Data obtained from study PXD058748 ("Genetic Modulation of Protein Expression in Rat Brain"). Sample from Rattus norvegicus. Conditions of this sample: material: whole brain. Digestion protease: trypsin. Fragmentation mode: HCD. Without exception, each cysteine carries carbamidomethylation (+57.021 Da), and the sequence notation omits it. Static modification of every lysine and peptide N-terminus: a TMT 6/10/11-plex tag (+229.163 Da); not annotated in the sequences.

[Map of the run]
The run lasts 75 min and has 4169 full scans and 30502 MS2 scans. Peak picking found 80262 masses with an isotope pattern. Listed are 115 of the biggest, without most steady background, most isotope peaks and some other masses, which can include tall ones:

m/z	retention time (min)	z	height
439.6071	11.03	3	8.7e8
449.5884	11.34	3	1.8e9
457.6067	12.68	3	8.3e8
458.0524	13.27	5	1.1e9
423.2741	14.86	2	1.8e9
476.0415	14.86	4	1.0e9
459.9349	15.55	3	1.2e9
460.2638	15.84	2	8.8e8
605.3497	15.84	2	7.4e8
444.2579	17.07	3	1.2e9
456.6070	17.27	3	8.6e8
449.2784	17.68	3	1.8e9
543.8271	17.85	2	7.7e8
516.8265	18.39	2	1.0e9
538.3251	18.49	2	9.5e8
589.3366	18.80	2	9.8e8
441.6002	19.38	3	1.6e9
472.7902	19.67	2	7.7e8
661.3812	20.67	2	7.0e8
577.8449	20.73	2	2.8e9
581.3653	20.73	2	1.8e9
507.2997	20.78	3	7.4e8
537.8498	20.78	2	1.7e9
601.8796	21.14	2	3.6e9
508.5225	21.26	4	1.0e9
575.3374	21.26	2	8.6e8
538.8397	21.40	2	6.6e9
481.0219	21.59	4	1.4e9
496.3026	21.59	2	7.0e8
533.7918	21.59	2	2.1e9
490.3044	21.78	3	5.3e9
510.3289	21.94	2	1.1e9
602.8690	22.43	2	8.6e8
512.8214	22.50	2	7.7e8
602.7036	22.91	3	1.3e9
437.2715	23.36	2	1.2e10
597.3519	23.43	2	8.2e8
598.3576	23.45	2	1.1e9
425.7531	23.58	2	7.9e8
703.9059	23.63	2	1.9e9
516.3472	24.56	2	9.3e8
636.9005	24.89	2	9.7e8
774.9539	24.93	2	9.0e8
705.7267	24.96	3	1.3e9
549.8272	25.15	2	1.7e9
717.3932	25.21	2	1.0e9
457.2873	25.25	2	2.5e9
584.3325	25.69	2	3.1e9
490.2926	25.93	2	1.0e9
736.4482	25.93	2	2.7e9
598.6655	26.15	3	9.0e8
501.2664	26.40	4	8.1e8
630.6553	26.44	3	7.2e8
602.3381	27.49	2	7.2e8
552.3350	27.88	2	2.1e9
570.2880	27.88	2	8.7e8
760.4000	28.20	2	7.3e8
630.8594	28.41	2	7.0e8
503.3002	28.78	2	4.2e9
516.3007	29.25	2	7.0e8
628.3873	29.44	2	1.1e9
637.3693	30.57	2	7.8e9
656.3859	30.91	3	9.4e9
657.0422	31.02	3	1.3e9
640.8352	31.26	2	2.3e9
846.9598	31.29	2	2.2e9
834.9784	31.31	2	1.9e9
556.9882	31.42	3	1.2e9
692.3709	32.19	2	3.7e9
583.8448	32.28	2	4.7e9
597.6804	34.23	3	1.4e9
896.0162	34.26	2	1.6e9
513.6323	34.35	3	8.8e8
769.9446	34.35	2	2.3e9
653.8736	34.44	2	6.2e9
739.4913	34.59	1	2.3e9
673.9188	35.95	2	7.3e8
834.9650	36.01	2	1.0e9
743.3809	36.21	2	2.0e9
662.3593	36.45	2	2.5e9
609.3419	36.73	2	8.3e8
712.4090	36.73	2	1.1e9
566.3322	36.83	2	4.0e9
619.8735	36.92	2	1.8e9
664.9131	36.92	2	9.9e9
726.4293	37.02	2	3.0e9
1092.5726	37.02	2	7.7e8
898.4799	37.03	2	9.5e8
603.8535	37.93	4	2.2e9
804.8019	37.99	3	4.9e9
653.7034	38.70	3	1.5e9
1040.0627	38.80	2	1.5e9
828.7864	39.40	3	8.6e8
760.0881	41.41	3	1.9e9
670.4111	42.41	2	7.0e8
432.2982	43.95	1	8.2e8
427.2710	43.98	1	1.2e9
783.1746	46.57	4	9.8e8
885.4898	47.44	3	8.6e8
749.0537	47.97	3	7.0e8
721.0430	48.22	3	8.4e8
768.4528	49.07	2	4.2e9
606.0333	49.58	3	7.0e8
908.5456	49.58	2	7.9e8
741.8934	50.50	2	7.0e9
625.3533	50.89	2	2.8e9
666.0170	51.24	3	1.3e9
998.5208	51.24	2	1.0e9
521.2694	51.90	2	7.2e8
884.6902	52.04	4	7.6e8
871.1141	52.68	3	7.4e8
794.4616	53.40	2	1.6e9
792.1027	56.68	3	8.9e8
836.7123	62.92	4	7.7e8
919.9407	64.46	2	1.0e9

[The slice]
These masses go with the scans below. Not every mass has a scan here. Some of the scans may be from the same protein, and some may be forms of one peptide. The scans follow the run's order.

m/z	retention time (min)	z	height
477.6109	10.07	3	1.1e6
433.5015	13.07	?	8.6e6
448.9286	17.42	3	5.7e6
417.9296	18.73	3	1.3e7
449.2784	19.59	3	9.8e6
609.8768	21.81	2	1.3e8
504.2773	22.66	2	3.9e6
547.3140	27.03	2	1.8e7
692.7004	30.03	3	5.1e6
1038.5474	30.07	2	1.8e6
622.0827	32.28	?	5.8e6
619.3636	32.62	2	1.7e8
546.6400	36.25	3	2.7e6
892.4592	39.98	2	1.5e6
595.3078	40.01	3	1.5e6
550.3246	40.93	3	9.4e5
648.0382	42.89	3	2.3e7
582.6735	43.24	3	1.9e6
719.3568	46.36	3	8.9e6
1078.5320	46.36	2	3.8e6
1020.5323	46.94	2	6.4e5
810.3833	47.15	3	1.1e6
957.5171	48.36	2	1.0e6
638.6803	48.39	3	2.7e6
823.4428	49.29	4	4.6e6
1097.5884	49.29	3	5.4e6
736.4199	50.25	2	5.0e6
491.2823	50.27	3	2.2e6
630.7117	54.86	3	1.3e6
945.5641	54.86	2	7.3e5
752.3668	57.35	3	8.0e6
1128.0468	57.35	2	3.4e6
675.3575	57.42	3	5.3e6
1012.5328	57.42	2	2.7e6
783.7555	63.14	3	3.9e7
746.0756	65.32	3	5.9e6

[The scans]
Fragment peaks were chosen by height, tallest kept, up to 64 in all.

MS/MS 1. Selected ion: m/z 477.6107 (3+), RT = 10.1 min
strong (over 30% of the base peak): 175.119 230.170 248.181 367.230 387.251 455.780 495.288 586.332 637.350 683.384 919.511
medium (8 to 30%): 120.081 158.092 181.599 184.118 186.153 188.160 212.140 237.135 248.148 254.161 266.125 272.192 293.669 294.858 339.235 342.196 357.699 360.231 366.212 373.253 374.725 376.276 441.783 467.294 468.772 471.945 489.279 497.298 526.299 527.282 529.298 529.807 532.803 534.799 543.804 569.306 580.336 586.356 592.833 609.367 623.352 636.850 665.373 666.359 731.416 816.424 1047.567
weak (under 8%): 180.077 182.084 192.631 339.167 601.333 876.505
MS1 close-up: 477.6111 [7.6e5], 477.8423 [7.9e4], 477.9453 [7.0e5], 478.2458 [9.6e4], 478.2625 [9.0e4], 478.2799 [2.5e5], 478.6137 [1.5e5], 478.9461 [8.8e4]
Likeliest peptide: HQPRPPGSLGR
Estimated confidence: very high
Protein: Protein YIPF1 (Yipf1, Q6P6G5)
Labelled peaks: 158.092 y1-NH3, 175.119 y1, 184.118 b1^2, 230.170 tag ion, 248.148 b2^2, 254.161 int(PR), 293.669 y6^2, 339.167 int(PPGS), 339.235 a1, 342.196 y7^2, 366.212 b4-NH3^2, 367.230 b1, 374.725 b4^2, 467.294 a2, 468.772 y9^2, 489.279 y5, 495.288 b2, 532.803 y10^2, 534.799 b8-H2O^2, 543.804 b8^2, 569.306 y6-NH3, 586.332 y6, 665.373 y7-H2O, 666.359 y7-NH3, 683.384 y7, 731.416 b4-NH3, 919.511 y9-NH3, 1047.567 y10-NH3

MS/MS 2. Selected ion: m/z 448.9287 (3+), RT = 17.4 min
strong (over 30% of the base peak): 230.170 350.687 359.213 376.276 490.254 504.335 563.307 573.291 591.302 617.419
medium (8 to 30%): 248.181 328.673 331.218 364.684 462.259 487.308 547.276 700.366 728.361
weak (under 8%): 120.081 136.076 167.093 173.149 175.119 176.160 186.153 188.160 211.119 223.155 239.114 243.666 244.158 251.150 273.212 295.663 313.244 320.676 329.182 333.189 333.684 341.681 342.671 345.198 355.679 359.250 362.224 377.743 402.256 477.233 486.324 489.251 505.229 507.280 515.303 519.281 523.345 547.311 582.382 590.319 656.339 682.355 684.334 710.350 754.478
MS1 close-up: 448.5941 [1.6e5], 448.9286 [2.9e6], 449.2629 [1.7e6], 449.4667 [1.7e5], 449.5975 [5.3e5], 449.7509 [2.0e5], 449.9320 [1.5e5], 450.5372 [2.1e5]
Likeliest peptide: EMTHLQK
Estimated confidence: very high
Protein: Structural maintenance of chromosomes protein 1A (Smc1a, Q9Z1M9)
Labelled peaks: 211.119 int(TH-CO), 223.155 int(HL-CO), 230.170 tag ion, 239.114 int(TH), 244.158 y2-NH3^2, 251.150 int(HL), 331.218 a1, 355.679 b4-H2O^2, 359.213 b1, 359.250 y1-NH3, 364.684 b4^2, 376.276 y1, 377.743 y4^2, 462.259 a2, 486.324 y2-H2O, 487.308 y2-NH3, 490.254 b2, 504.335 y2, 563.307 a3, 573.291 b3-H2O, 591.302 b3, 617.419 y3, 700.366 a4, 710.350 b4-H2O, 728.361 b4, 754.478 y4

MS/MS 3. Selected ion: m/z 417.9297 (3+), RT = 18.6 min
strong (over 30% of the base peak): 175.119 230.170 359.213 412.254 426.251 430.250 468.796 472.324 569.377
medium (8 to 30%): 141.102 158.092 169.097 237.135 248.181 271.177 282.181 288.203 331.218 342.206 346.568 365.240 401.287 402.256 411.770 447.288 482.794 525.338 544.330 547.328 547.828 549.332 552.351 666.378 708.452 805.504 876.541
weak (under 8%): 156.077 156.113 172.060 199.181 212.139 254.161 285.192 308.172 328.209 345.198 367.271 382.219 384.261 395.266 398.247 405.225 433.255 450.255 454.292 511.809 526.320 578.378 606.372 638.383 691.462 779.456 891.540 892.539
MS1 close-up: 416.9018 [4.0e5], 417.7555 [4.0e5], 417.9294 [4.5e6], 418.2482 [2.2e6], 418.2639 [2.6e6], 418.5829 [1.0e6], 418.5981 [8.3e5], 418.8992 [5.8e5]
Likeliest peptide: EAPRPALLR
Estimated confidence: very high
Protein: P2X purinoceptor 7 (P2rx7, Q64663)
Labelled peaks: 141.102 int(AP-CO), 158.092 y1-NH3, 169.097 int(AP), 175.119 y1, 230.170 tag ion, 254.161 int(PR), 271.177 y2-NH3, 282.181 int(PAL), 285.192 y5^2, 288.203 y2, 331.218 a1, 342.206 b4^2, 359.213 b1, 382.219 b5-NH3^2, 384.261 y3-NH3, 395.266 int(PALL), 401.287 y3, 402.256 a2, 411.770 y7^2, 412.254 p-NH3^3, 426.251 b6^2, 430.250 b2, 447.288 y8^2, 472.324 y4, 482.794 b7^2, 552.351 y5-NH3, 569.377 y5, 666.378 b4-NH3, 708.452 y6-NH3, 805.504 y7-NH3, 876.541 y8-NH3

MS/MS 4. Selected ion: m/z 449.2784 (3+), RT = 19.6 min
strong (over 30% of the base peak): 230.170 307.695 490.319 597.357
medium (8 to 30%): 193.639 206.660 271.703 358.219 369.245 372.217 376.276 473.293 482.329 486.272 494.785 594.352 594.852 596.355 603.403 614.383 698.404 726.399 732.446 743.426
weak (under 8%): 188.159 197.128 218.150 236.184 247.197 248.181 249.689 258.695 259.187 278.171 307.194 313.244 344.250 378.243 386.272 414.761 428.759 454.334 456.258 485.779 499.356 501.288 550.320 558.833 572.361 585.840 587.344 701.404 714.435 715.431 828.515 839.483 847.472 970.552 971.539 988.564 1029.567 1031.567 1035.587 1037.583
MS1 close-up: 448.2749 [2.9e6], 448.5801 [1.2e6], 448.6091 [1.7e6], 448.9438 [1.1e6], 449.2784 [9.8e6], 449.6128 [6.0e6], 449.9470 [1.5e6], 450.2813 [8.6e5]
Likeliest peptide: RIDEINK
Estimated confidence: very high
Protein: Structural maintenance of chromosomes protein 1A (Smc1a, Q9Z1M9)
Labelled peaks: 193.639 b1^2, 230.170 tag ion, 307.695 b3^2, 372.217 b4^2, 376.276 y1, 386.272 b1, 428.759 b5^2, 473.293 y2-NH3, 482.329 b2-NH3, 485.779 b6^2, 490.319 y2, 499.356 b2, 597.357 b3-NH3, 603.403 y3, 614.383 b3, 714.435 y4-H2O, 715.431 a4, 726.399 b4-NH3, 732.446 y4, 743.426 b4, 839.483 b5-NH3, 847.472 y5, 970.552 b6

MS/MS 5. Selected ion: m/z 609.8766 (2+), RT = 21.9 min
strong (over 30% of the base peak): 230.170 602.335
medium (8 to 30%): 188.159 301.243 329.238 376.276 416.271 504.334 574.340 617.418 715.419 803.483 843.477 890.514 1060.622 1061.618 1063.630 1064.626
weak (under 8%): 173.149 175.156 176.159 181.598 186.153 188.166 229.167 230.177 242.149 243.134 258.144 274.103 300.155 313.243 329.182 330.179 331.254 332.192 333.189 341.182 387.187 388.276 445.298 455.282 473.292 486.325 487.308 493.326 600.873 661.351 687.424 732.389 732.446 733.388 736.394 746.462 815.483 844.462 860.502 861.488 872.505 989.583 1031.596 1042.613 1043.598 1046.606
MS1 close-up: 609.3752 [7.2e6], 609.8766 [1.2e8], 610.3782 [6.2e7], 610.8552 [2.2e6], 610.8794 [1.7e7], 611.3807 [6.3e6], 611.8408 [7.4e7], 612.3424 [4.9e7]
Likeliest peptide: VSGELQK
Estimated confidence: very high
Protein: 14 kDa phosphohistidine phosphatase (Phpt1, A6JT83)
Labelled peaks: 230.170 tag ion, 242.149 int(LQ), 243.134 int(EL), 274.103 int(SGE), 300.155 int(GEL), 301.243 a1, 329.238 b1, 376.276 y1, 387.187 int(SGEL), 388.276 a2, 416.271 b2, 445.298 a3, 455.282 b3-H2O, 473.292 b3, 486.325 y2-H2O, 487.308 y2-NH3, 504.334 y2, 574.340 a4, 600.873 p-H2O^2, 602.335 b4, 617.418 y3, 687.424 a5, 715.419 b5, 746.462 y4, 803.483 y5, 815.483 a6, 843.477 b6, 872.505 y6-H2O, 890.514 y6

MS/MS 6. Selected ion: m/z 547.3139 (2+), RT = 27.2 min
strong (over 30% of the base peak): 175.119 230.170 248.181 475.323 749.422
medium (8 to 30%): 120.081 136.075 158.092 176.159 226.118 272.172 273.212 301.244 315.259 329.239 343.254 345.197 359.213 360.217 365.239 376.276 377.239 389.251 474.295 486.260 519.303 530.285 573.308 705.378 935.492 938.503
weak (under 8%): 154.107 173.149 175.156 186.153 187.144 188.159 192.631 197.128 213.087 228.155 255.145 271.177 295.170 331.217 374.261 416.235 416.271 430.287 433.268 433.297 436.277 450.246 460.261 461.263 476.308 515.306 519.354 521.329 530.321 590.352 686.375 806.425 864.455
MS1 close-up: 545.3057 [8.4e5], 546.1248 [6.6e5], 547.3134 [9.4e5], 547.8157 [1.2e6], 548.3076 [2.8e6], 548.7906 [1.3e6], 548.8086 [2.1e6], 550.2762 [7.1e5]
Likeliest peptide: FVNDTLR
Estimated confidence: moderate
Protein: Spliceosome-associated protein CWC15 homolog (Cwc15, Q5BJP2), if the peptide is right
Labelled peaks: 120.081 imm(F), 158.092 y1-NH3, 175.119 y1, 230.170 tag ion, 271.177 y2-NH3, 377.239 b1, 389.251 y3, 476.308 b2, 590.352 b3, 705.378 b4, 806.425 b5

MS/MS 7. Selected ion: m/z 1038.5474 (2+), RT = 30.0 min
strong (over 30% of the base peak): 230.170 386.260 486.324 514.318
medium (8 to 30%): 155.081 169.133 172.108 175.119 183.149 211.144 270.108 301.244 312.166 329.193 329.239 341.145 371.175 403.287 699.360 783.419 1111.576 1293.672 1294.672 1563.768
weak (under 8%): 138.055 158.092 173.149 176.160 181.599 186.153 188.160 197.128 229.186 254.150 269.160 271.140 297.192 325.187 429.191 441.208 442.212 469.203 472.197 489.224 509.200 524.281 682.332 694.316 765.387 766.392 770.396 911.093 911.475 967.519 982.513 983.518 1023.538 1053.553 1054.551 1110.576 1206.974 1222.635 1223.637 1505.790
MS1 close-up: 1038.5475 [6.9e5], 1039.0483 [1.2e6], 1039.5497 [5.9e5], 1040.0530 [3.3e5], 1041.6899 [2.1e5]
Likeliest peptide: VGQPGDAGAAGPVAPLCPGR
Estimated confidence: very high
Protein: Alpha-2-HS-glycoprotein (Ahsg, P24090)
Labelled peaks: 155.081 int(PG), 158.092 y1-NH3, 169.133 int(PV-CO), 175.119 y1, 183.149 int(PL-CO), 197.128 int(PV), 211.144 int(PL), 230.170 tag ion, 254.150 int(GPV), 270.108 int(PGD), 271.140 int(AGAA), 301.244 a1, 312.166 y3-NH3, 325.187 int(AGPV), 329.193 y3, 329.239 b1, 341.145 int(PGDA), 371.175 int(PLC), 386.260 b2, 442.212 int(APLC), 469.203 int(PGDAGA), 472.197 y4-NH3, 486.324 a3, 489.224 y4, 514.318 b3, 682.332 y6-NH3, 699.360 y6, 766.392 b6-NH3, 770.396 y7, 783.419 b6, 911.475 b8, 982.513 b9, 983.518 b9 M+1, 1023.538 y10, 1053.553 b10, 1110.576 b11, 1111.576 b11 M+1, 1222.635 y13, 1293.672 y14, 1294.672 y14 M+1

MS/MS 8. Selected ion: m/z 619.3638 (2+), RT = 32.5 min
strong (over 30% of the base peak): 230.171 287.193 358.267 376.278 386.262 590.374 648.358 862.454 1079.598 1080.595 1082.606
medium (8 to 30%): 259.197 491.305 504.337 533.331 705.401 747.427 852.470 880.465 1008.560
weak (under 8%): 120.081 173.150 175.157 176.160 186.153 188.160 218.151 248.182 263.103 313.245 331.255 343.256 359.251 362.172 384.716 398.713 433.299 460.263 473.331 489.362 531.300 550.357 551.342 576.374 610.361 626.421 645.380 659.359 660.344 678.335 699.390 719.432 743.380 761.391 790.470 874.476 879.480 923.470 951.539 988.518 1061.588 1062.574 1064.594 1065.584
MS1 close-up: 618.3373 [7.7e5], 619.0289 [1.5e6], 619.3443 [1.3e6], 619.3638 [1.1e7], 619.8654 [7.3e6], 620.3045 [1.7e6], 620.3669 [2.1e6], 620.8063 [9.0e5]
Likeliest peptide: GVFDVDK
Estimated confidence: very high
Protein: Succinyl-CoA:3-ketoacid coenzyme A transferase 1, mitochondrial (Oxct1, B2GV06)
Labelled peaks: 120.081 imm(F), 230.171 tag ion, 259.197 a1, 263.103 int(FD), 287.193 b1, 358.267 a2, 359.251 y1-NH3, 362.172 int(VFD), 376.278 y1, 386.262 b2, 491.305 y2, 533.331 b3, 590.374 y3, 610.361 p-H2O^2, 648.358 b4, 705.401 y4, 719.432 a5, 747.427 b5, 852.470 y5, 862.454 b6, 951.539 y6

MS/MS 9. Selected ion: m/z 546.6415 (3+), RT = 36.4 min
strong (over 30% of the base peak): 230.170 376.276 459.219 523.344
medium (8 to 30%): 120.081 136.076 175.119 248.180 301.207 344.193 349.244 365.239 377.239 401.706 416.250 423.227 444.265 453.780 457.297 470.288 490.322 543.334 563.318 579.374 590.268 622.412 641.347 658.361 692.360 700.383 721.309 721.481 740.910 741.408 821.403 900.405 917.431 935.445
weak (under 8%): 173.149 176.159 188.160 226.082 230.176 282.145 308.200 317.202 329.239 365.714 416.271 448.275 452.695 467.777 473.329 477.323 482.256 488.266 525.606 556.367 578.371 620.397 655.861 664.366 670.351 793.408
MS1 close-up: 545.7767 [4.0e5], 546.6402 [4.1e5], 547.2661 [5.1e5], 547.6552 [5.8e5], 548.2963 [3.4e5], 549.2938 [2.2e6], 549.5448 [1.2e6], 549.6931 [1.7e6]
Likeliest peptide: RWDDDVVFK
Estimated confidence: very high
Protein: Spliceosome-associated protein CWC15 homolog (Cwc15, Q5BJP2)
Labelled peaks: 120.081 imm(F), 230.170 tag ion, 344.193 b3^2, 376.276 y1, 401.706 b4^2, 459.219 b5^2, 523.344 y2, 622.412 y3, 670.351 b3-NH3, 721.481 y4, 900.405 b5-NH3, 917.431 b5

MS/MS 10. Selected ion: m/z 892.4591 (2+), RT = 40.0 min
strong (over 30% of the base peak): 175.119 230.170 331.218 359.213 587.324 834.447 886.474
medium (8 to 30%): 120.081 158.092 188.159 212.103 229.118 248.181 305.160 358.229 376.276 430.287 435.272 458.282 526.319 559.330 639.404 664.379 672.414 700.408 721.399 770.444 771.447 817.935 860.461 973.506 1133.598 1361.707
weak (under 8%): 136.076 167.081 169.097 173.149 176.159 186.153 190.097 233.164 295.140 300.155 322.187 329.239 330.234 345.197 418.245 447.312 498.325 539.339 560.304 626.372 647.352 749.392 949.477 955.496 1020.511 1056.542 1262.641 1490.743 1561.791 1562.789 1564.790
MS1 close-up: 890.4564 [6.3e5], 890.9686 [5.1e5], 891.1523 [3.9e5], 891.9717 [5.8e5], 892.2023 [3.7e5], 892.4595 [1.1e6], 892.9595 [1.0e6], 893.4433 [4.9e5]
Likeliest peptide: EVELADSM(+15.99)QTLFR
Estimated confidence: very high
Protein: Neurofibromin (Nf1, P97526)
Labelled peaks: 120.081 imm(F), 158.092 y1-NH3, 175.119 y1, 229.118 int(VE), 230.170 tag ion, 300.155 int(LAD), 305.160 y2-NH3, 322.187 y2, 331.218 a1, 359.213 b1, 418.245 y3-NH3, 430.287 a2, 435.272 y3, 458.282 b2, 559.330 a3, 587.324 b3, 647.352 y5-NH3, 664.379 y5, 672.414 a4, 700.408 b4, 771.447 b5, 834.447 y7-CH4SO, 860.461 p-CH4SO^2, 886.474 b6, 949.477 y8-CH4SO, 955.496 b7-H2O, 973.506 b7, 1020.511 y9-CH4SO, 1056.542 b8-CH4SO, 1133.598 y10-CH4SO, 1262.641 y11-CH4SO, 1361.707 y12-CH4SO

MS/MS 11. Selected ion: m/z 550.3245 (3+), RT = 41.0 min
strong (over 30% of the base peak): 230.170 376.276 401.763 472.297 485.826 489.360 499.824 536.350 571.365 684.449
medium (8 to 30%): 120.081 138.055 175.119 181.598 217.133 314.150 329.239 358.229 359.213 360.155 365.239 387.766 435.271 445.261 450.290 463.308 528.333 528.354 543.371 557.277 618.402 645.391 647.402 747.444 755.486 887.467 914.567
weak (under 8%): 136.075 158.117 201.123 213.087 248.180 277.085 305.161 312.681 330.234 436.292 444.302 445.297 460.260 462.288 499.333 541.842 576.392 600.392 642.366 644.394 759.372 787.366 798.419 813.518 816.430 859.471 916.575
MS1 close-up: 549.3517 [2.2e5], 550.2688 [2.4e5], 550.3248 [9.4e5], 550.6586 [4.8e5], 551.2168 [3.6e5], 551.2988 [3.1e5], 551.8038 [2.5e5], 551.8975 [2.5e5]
Likeliest peptide: ELVIAM(+15.99)EELK
Estimated confidence: very high
Protein: Exocyst complex component (Exoc6b, A0ABK0M2U2)
Labelled peaks: 230.170 tag ion, 359.213 b1, 376.276 y1, 444.302 a2, 472.297 b2, 489.360 y2, 543.371 a3, 571.365 b3, 600.392 y3-H2O, 618.402 y3, 684.449 b4, 747.444 y4, 755.486 b5

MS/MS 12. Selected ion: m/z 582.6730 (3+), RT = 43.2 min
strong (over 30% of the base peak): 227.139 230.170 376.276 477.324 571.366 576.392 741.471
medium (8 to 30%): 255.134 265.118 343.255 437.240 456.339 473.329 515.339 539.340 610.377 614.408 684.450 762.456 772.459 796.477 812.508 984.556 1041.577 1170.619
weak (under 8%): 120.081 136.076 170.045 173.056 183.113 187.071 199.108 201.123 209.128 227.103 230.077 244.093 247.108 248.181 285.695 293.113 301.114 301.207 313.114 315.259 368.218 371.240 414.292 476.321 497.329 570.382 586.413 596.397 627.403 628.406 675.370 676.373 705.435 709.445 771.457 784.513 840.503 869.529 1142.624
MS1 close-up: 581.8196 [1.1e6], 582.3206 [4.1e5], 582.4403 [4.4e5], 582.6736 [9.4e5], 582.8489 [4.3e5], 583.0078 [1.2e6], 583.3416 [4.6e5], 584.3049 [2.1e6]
Likeliest peptide: LLDLGAGDGEVTK
Estimated confidence: very high
Protein: RCG40020, isoform CRA_b (Mettl9, A6I8T8)
Labelled peaks: 173.056 int(GD), 183.113 int(VT-H2O), 187.071 int(GE), 201.123 int(VT), 230.077 int(GDG), 230.170 tag ion, 244.093 int(AGD), 301.114 int(GAGD), 315.259 a1, 343.255 b1, 376.276 y1, 456.339 b2, 477.324 y2, 571.366 b3, 576.392 y3, 684.450 b4, 705.435 y4, 741.471 b5, 762.456 y5, 784.513 a6, 812.508 b6, 869.529 b7, 984.556 b8, 1041.577 b9, 1142.624 a10, 1170.619 b10

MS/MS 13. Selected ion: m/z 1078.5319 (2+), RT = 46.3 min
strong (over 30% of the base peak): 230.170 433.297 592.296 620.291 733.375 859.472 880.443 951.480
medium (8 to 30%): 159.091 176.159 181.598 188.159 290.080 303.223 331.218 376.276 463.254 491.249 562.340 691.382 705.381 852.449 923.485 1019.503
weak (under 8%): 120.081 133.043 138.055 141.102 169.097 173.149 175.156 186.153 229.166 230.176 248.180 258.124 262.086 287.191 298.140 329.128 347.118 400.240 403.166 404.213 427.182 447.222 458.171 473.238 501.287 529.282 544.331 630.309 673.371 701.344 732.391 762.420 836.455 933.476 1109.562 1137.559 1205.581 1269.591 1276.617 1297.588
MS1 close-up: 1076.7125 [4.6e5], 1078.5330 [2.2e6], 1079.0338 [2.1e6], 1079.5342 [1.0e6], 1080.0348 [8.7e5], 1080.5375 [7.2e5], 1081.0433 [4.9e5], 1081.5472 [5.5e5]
Likeliest peptide: TCEIFAWCPAEEGK
Estimated confidence: very high
Protein: P2X purinoceptor 7 (P2rx7, Q64663)
Labelled peaks: 120.081 imm(F), 133.043 imm(C(cam)), 141.102 int(PA-CO), 159.091 imm(W), 169.097 int(PA), 230.170 tag ion, 258.124 int(AW), 262.086 int(CE-CO), 290.080 int(CE), 298.140 int(PAE), 303.223 a1, 329.128 int(CPA), 331.218 b1, 347.118 int(WC), 376.276 y1, 403.166 int(CEI), 427.182 int(PAEE), 433.297 y2, 458.171 int(CPAE), 463.254 a2, 473.238 b2-H2O, 491.249 b2, 544.331 y3-H2O, 562.340 y3, 592.296 a3, 620.291 b3, 673.371 y4-H2O, 691.382 y4, 705.381 a4, 733.375 b4, 762.420 y5, 852.449 a5, 859.472 y6, 880.443 b5, 923.485 a6, 933.476 b6-H2O, 951.480 b6, 1019.503 y7, 1109.562 a7, 1137.559 b7, 1205.581 y8, 1269.591 a8, 1276.617 y9, 1297.588 b8

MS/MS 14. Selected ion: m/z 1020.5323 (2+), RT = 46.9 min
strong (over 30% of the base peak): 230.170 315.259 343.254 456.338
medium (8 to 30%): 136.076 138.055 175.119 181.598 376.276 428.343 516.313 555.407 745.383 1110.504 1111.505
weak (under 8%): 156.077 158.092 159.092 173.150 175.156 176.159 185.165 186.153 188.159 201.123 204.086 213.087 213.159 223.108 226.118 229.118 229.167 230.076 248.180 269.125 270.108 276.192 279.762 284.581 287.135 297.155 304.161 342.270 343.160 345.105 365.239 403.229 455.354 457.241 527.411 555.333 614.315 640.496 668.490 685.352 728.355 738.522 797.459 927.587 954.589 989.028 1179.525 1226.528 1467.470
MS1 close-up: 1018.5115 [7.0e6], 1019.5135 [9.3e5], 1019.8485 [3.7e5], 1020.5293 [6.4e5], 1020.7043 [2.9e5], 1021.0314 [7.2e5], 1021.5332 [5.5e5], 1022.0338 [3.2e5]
Likeliest peptide: IIVIM(+15.99)DSYDNDLVER
Estimated confidence: very high
Protein: Long-chain-fatty-acid--CoA ligase 1 (Acsl1, P18163)
Labelled peaks: 136.076 imm(Y), 158.092 y1-NH3, 175.119 y1, 185.165 int(IV-CO), 201.123 int(DL-CO), 213.159 int(IV), 229.118 int(DL), 230.076 int(DN), 230.170 tag ion, 287.135 y2-NH3, 304.161 y2, 315.259 a1, 343.160 int(NDL), 343.254 b1, 345.105 int(DND), 403.229 y3, 428.343 a2, 456.338 b2, 516.313 y4, 527.411 a3, 555.407 b3, 614.315 y5-NH3, 640.496 a4, 668.490 b4, 728.355 y6-NH3, 745.383 y6, 1110.504 y9, 1111.505 y9 M+1

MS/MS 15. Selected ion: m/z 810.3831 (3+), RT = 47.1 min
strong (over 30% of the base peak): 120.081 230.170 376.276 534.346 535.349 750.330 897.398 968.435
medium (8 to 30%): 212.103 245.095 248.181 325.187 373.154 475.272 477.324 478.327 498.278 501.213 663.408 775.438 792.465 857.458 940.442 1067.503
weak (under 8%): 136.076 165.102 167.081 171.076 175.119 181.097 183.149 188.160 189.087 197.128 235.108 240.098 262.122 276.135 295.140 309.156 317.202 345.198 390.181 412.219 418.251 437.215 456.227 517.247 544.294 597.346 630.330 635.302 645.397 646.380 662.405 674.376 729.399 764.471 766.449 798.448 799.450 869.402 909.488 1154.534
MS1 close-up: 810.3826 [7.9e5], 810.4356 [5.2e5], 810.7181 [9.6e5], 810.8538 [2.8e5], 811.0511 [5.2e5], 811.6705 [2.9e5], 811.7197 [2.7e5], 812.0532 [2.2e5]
Likeliest peptide: STGCDFAVSPNLM(+15.99)PMQQIST
Estimated confidence: low
Could also be: STGCDFAVSPNLMPM(+15.99)QQIST (low)
Protein: Succinyl-CoA:3-ketoacid coenzyme A transferase 1, mitochondrial (Oxct1, B2GV06)
Labelled peaks (best match): 120.081 imm(F), 189.087 y2-H2O, 230.170 tag ion, 317.202 b1, 325.187 int(PNL), 412.219 int(SPNL), 418.251 b2, 475.272 b3, 635.302 b4, 750.330 b5, 869.402 a6, 897.398 b6, 940.442 a7, 968.435 b7, 1067.503 b8, 1154.534 b9

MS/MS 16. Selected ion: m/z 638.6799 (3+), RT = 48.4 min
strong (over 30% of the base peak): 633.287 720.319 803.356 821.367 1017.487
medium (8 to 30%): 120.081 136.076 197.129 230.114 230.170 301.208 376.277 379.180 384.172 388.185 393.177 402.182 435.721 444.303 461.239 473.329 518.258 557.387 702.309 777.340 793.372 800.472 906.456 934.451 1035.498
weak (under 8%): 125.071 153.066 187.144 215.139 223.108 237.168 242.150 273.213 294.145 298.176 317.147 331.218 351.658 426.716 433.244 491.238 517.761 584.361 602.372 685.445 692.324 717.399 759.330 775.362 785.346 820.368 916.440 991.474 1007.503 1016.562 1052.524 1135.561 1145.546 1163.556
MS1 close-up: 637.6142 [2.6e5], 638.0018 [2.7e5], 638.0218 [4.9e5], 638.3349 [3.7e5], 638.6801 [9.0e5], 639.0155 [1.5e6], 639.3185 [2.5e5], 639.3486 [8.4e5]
Likeliest peptide: TLLQDFSYDEPK
Estimated confidence: very high
Protein: Arf-GAP with coiled-coil, ANK repeat and PH domain-containing protein (Acap3, A0A8I6A5L6)
Labelled peaks: 120.081 imm(F), 136.076 imm(Y), 230.170 tag ion, 237.168 y2^2, 331.218 b1, 376.277 y1, 444.303 b2, 473.329 y2, 557.387 b3, 584.361 y3-H2O, 602.372 y3, 685.445 b4, 717.399 y4, 800.472 b5, 1016.562 b7-H2O

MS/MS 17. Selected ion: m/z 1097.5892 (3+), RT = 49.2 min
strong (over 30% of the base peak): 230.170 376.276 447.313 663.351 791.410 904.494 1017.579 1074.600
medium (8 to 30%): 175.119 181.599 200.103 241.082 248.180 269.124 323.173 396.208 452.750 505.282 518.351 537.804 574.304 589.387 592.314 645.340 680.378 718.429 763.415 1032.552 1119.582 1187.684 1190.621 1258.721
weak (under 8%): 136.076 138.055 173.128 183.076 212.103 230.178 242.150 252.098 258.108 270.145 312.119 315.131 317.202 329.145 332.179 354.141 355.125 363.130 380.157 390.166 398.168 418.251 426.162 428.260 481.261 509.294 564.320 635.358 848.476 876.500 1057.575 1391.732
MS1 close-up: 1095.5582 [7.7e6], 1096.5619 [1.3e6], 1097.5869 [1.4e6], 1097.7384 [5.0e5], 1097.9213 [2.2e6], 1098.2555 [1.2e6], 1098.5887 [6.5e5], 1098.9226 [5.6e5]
Likeliest peptide: STSSAQLLGLAQENATVSIASGQEEAAAK
Estimated confidence: very high
Protein: Protein phosphatase 1 regulatory subunit 21 (Ppp1r21, F1LYZ8)
Labelled peaks: 200.103 int(AQ), 230.170 tag ion, 242.150 int(QL), 258.108 int(QE), 315.131 int(ENA), 317.202 b1, 329.145 int(AQE), 376.276 y1, 418.251 b2, 447.313 y2, 505.282 b3, 518.351 y3, 564.320 a4, 574.304 b4-H2O, 589.387 y4, 592.314 b4, 635.358 a5, 645.340 b5-H2O, 663.351 b5, 718.429 y5, 763.415 a6, 791.410 b6, 876.500 a7, 904.494 b7, 1017.579 b8, 1032.552 y8, 1057.575 b9-NH3, 1074.600 b9, 1119.582 y9, 1187.684 b10, 1190.621 y10, 1258.721 b11

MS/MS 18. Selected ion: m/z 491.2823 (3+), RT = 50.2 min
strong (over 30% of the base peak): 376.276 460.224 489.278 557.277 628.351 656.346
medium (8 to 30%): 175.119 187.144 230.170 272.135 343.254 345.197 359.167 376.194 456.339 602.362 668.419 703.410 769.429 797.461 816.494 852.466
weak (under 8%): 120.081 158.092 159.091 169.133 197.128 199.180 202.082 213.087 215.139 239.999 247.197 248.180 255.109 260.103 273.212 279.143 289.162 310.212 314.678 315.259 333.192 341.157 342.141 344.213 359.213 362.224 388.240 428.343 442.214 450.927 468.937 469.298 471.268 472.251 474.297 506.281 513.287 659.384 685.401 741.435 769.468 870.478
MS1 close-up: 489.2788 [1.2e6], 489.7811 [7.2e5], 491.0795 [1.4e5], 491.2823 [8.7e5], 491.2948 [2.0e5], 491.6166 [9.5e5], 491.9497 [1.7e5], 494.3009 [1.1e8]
Likeliest peptide: DDPVLTLLSNR
Estimated confidence: very high
Protein: Metal transporter (Cnnm1, A0A8I6G7K3)
Labelled peaks: 158.092 y1-NH3, 169.133 int(PV-CO), 175.119 y1, 187.144 int(LT-CO), 197.128 int(PV), 202.082 int(SN), 213.087 int(DP), 215.139 int(LT), 230.170 tag ion, 272.135 y2-NH3, 289.162 y2, 310.212 int(PVL), 345.197 b1, 359.167 y3-NH3, 376.194 y3, 442.214 b2-H2O, 460.224 b2, 471.268 y4-H2O, 472.251 y4-NH3, 489.278 y4, 557.277 b3, 602.362 y5, 628.351 a4, 656.346 b4, 685.401 y6-H2O, 703.410 y6, 741.435 a5, 769.429 b5, 816.494 y7, 852.466 b6-H2O, 870.478 b6

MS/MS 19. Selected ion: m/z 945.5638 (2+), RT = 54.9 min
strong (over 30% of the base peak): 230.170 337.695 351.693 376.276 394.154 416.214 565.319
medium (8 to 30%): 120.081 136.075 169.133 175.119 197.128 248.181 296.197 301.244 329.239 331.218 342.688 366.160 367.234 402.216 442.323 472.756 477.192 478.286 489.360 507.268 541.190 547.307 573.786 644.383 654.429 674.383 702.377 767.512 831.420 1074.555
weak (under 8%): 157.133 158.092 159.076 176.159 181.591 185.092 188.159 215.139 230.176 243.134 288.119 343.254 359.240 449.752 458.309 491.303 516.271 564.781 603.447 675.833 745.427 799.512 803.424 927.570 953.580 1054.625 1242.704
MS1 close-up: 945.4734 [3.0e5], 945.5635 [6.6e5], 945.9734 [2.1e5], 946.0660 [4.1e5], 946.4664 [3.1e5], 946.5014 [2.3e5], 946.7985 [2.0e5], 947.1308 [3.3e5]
Likeliest peptide: VISDTAEELTLIK
Estimated confidence: very high
Protein: Solute carrier family 2, facilitated glucose transporter member 12 (Slc2a12, A0A8I6A9T2)
Labelled peaks: 230.170 tag ion, 301.244 a1, 329.239 b1, 376.276 y1, 442.323 b2, 489.360 y2, 644.383 b4, 745.427 b5, 1074.555 b8

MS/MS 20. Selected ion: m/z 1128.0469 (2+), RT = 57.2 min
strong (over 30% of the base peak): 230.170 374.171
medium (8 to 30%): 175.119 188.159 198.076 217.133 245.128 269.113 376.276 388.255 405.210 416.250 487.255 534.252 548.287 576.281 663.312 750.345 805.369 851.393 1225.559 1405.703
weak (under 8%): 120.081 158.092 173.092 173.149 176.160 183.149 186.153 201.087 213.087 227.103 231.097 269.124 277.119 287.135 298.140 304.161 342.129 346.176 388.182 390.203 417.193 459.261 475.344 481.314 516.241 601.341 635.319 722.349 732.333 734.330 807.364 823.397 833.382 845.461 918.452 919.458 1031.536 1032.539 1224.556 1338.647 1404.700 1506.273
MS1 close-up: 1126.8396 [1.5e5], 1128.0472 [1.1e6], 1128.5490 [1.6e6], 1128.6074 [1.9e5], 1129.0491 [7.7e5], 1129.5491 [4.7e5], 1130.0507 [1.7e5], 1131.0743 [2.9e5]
Likeliest peptide: WCSSTPFELIAAEETER
Estimated confidence: very high
Protein: Maturin (Mturn, Q5XI20)
Labelled peaks: 120.081 imm(F), 158.092 y1-NH3, 175.119 y1, 230.170 tag ion, 287.135 y2-NH3, 304.161 y2, 346.176 int(TPF), 374.171 int(PFE), 388.182 y3-NH3, 388.255 a1, 390.203 int(FEL), 405.210 y3, 416.250 b1, 487.255 int(PFEL), 516.241 y4-H2O, 534.252 y4, 548.287 a2, 576.281 b2, 635.319 a3, 663.312 b3, 722.349 a4, 732.333 b4-H2O, 734.330 y6, 750.345 b4, 805.369 y7, 823.397 a5, 833.382 b5-H2O, 851.393 b5, 918.452 y8, 919.458 y8 M+1, 1031.536 y9, 1032.539 y9 M+1, 1224.556 b8, 1225.559 b8 M+1, 1404.700 y12

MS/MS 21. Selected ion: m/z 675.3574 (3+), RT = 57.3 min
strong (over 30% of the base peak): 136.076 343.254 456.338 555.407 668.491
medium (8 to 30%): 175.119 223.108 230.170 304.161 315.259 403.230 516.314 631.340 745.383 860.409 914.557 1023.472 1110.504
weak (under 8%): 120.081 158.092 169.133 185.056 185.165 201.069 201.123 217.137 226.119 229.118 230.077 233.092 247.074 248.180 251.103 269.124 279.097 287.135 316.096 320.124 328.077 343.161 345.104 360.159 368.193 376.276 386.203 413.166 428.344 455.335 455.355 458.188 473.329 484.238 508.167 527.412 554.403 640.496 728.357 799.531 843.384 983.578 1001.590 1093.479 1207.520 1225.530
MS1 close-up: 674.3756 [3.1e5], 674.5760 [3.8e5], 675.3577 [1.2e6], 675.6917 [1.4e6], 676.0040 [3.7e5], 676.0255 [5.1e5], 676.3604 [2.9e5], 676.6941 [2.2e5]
Against scan 14, the neutral mass is about 16.00 Da lighter. The peaks in common include scan 14's b3, b4, y1, y2, y3, y4, y6 and y9.
Likeliest peptide: IIVIMDSYDNDLVER
Estimated confidence: very high
Protein: Long-chain-fatty-acid--CoA ligase 1 (Acsl1, P18163)
Labelled peaks: 136.076 imm(Y), 158.092 y1-NH3, 175.119 y1, 201.123 int(DL-CO), 223.108 int(SY-CO), 229.118 int(DL), 230.077 int(DN), 230.170 tag ion, 233.092 int(SY-H2O), 247.074 int(MD), 251.103 int(SY), 279.097 int(YD), 287.135 y2-NH3, 304.161 y2, 315.259 a1, 343.161 int(NDL), 343.254 b1, 345.104 int(DND), 360.159 int(IMD), 386.203 y3-NH3, 403.230 y3, 428.344 a2, 456.338 b2, 458.188 int(DNDL), 508.167 int(YDND), 516.314 y4, 527.412 a3, 555.407 b3, 631.340 y5, 640.496 a4, 668.491 b4, 728.357 y6-NH3, 745.383 y6, 799.531 b5, 843.384 y7-NH3, 860.409 y7, 914.557 b6, 983.578 b7-H2O, 1001.590 b7, 1023.472 y8, 1093.479 y9-NH3, 1110.504 y9, 1207.520 y10-H2O, 1225.530 y10

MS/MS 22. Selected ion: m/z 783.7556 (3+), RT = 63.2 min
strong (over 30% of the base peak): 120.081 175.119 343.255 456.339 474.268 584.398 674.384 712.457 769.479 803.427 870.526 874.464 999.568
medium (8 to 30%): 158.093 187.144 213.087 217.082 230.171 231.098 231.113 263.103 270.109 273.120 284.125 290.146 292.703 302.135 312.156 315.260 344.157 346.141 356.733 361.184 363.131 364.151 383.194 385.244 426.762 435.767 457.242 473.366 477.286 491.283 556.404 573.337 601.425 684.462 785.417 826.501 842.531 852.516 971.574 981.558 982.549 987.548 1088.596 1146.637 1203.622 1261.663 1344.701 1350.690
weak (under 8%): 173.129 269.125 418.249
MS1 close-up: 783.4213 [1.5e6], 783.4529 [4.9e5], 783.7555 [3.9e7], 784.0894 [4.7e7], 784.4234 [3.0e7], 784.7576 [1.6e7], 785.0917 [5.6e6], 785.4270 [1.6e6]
Likeliest peptide: ILQQGTEFDTLAETVLADR
Estimated confidence: very high
Protein: Neurofibromin (Nf1, P97526)
Labelled peaks: 120.081 imm(F), 158.093 y1-NH3, 175.119 y1, 213.087 int(TE-H2O), 217.082 int(DT), 230.171 tag ion, 231.098 int(TE), 263.103 int(FD), 273.120 y2-NH3, 284.125 int(AET-H2O), 290.146 y2, 302.135 int(AET), 315.260 a1, 343.255 b1, 344.157 y3-NH3, 346.141 int(FDT-H2O), 361.184 y3, 364.151 int(FDT), 385.244 int(TVLA), 456.339 b2, 457.242 y4-NH3, 474.268 y4, 556.404 a3, 573.337 y5, 584.398 b3, 674.384 y6, 684.462 a4, 712.457 b4, 769.479 b5, 785.417 y7-H2O, 803.427 y7, 842.531 a6, 852.516 b6-H2O, 870.526 b6, 874.464 y8, 971.574 a7, 981.558 b7-H2O, 982.549 b7-NH3, 987.548 y9, 999.568 b7, 1088.596 y10, 1146.637 b8, 1203.622 y11, 1261.663 b9, 1344.701 b10-H2O, 1350.690 y12

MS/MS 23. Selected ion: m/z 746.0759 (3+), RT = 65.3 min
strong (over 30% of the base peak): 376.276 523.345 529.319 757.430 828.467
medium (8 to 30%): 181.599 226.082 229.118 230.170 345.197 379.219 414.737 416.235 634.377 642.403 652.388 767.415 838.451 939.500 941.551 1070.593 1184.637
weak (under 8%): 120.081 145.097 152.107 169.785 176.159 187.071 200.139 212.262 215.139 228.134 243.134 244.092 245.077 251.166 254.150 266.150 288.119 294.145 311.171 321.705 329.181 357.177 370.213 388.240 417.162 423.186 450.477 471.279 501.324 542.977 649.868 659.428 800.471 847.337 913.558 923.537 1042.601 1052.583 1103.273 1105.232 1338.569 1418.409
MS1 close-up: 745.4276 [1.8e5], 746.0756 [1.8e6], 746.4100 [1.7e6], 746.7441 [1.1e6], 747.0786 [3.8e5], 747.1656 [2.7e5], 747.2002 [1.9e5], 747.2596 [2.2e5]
Likeliest peptide: DAILDALENLTADEFK
Estimated confidence: very high
Protein: Apoptosis-associated speck-like protein containing a CARD (Pycard, Q8CHK8)
Labelled peaks: 120.081 imm(F), 187.071 int(DA), 200.139 int(NL-CO), 215.139 int(LT), 226.082 int(EN-H2O), 228.134 int(NL), 229.118 int(LD), 230.170 tag ion, 243.134 int(LE), 244.092 int(EN), 245.077 int(DE), 288.119 int(TAD), 311.171 int(NLT-H2O), 329.181 int(NLT), 345.197 b1, 357.177 int(LEN), 376.276 y1, 388.240 a2, 416.235 b2, 417.162 int(TADE), 501.324 a3, 523.345 y2, 529.319 b3, 634.377 y3-H2O, 642.403 b4, 652.388 y3, 757.430 b5, 767.415 y4, 800.471 a6, 828.467 b6, 838.451 y5, 913.558 a7, 923.537 b7-H2O, 939.500 y6, 941.551 b7, 1042.601 a8, 1052.583 y7, 1070.593 b8, 1184.637 b9

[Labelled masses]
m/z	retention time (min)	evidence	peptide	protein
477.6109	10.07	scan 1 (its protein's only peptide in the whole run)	HQPRPPGSLGR	Yipf1 (rests on one peptide)
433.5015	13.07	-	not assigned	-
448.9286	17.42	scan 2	EMTHLQK	Smc1a
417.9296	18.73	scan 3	EAPRPALLR	P2rx7
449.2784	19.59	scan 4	RIDEINK	Smc1a
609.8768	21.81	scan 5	VSGELQK	Phpt1
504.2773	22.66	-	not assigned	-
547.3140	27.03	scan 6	FVNDTLR (uncertain)	Cwc15, if the peptide is right
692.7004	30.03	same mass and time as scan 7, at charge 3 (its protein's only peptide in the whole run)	VGQPGDAGAAGPVAPLCPGR	Ahsg (rests on one peptide)
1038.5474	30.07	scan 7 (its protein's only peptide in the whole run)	VGQPGDAGAAGPVAPLCPGR	Ahsg (rests on one peptide)
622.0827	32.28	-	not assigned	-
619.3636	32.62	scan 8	GVFDVDK	Oxct1
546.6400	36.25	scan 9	RWDDDVVFK	Cwc15
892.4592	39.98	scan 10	EVELADSM(+15.99)QTLFR	Nf1
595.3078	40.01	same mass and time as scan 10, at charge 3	EVELADSM(+15.99)QTLFR	Nf1
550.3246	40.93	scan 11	ELVIAM(+15.99)EELK	Exoc6b
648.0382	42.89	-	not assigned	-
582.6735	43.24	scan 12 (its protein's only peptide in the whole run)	LLDLGAGDGEVTK	Mettl9 (rests on one peptide)
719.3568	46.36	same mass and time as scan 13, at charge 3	TCEIFAWCPAEEGK	P2rx7
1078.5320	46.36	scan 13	TCEIFAWCPAEEGK	P2rx7
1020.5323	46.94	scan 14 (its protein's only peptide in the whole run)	IIVIM(+15.99)DSYDNDLVER	Acsl1 (rests on one peptide)
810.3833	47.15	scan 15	STGCDFAVSPNLM(+15.99)PMQQIST (site uncertain)	Oxct1
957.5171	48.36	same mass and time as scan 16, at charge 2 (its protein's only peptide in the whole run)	TLLQDFSYDEPK	Acap3 (rests on one peptide)
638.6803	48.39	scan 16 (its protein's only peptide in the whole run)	TLLQDFSYDEPK	Acap3 (rests on one peptide)
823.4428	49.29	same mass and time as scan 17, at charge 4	STSSAQLLGLAQENATVSIASGQEEAAAK	Ppp1r21
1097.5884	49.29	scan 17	STSSAQLLGLAQENATVSIASGQEEAAAK	Ppp1r21
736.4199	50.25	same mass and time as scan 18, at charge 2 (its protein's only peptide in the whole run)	DDPVLTLLSNR	Cnnm1 (rests on one peptide)
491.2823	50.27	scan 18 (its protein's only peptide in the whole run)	DDPVLTLLSNR	Cnnm1 (rests on one peptide)
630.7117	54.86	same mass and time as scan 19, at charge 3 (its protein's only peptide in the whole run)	VISDTAEELTLIK	Slc2a12 (rests on one peptide)
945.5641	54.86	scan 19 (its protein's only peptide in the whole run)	VISDTAEELTLIK	Slc2a12 (rests on one peptide)
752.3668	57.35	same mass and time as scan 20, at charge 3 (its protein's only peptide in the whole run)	WCSSTPFELIAAEETER	Mturn (rests on one peptide)
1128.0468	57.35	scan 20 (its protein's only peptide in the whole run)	WCSSTPFELIAAEETER	Mturn (rests on one peptide)
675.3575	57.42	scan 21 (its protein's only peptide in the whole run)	IIVIMDSYDNDLVER	Acsl1 (rests on one peptide)
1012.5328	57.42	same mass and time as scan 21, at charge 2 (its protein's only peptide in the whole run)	IIVIMDSYDNDLVER	Acsl1 (rests on one peptide)
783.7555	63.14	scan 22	ILQQGTEFDTLAETVLADR	Nf1
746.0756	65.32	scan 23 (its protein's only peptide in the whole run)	DAILDALENLTADEFK	Pycard (rests on one peptide)

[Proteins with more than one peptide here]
- Scans 2 and 4: 2 peptides of Structural maintenance of chromosomes protein 1A (Smc1a, Q9Z1M9). These scans cover residues 469-475 and 904-910 of its 1233 residues.
- Scans 3 and 13: 2 peptides of P2X purinoceptor 7 (P2rx7, Q64663). These scans cover residues 161-183 of its 595 residues.
- Scans 8 and 15: 2 peptides of Succinyl-CoA:3-ketoacid coenzyme A transferase 1, mitochondrial (Oxct1, B2GV06). These scans cover residues 474-480 and 501-520 of its 520 residues.
- Scans 10 and 22: 2 peptides of Neurofibromin (Nf1, P97526). These scans cover residues 1188-1206 and 1266-1278 of its 2820 residues.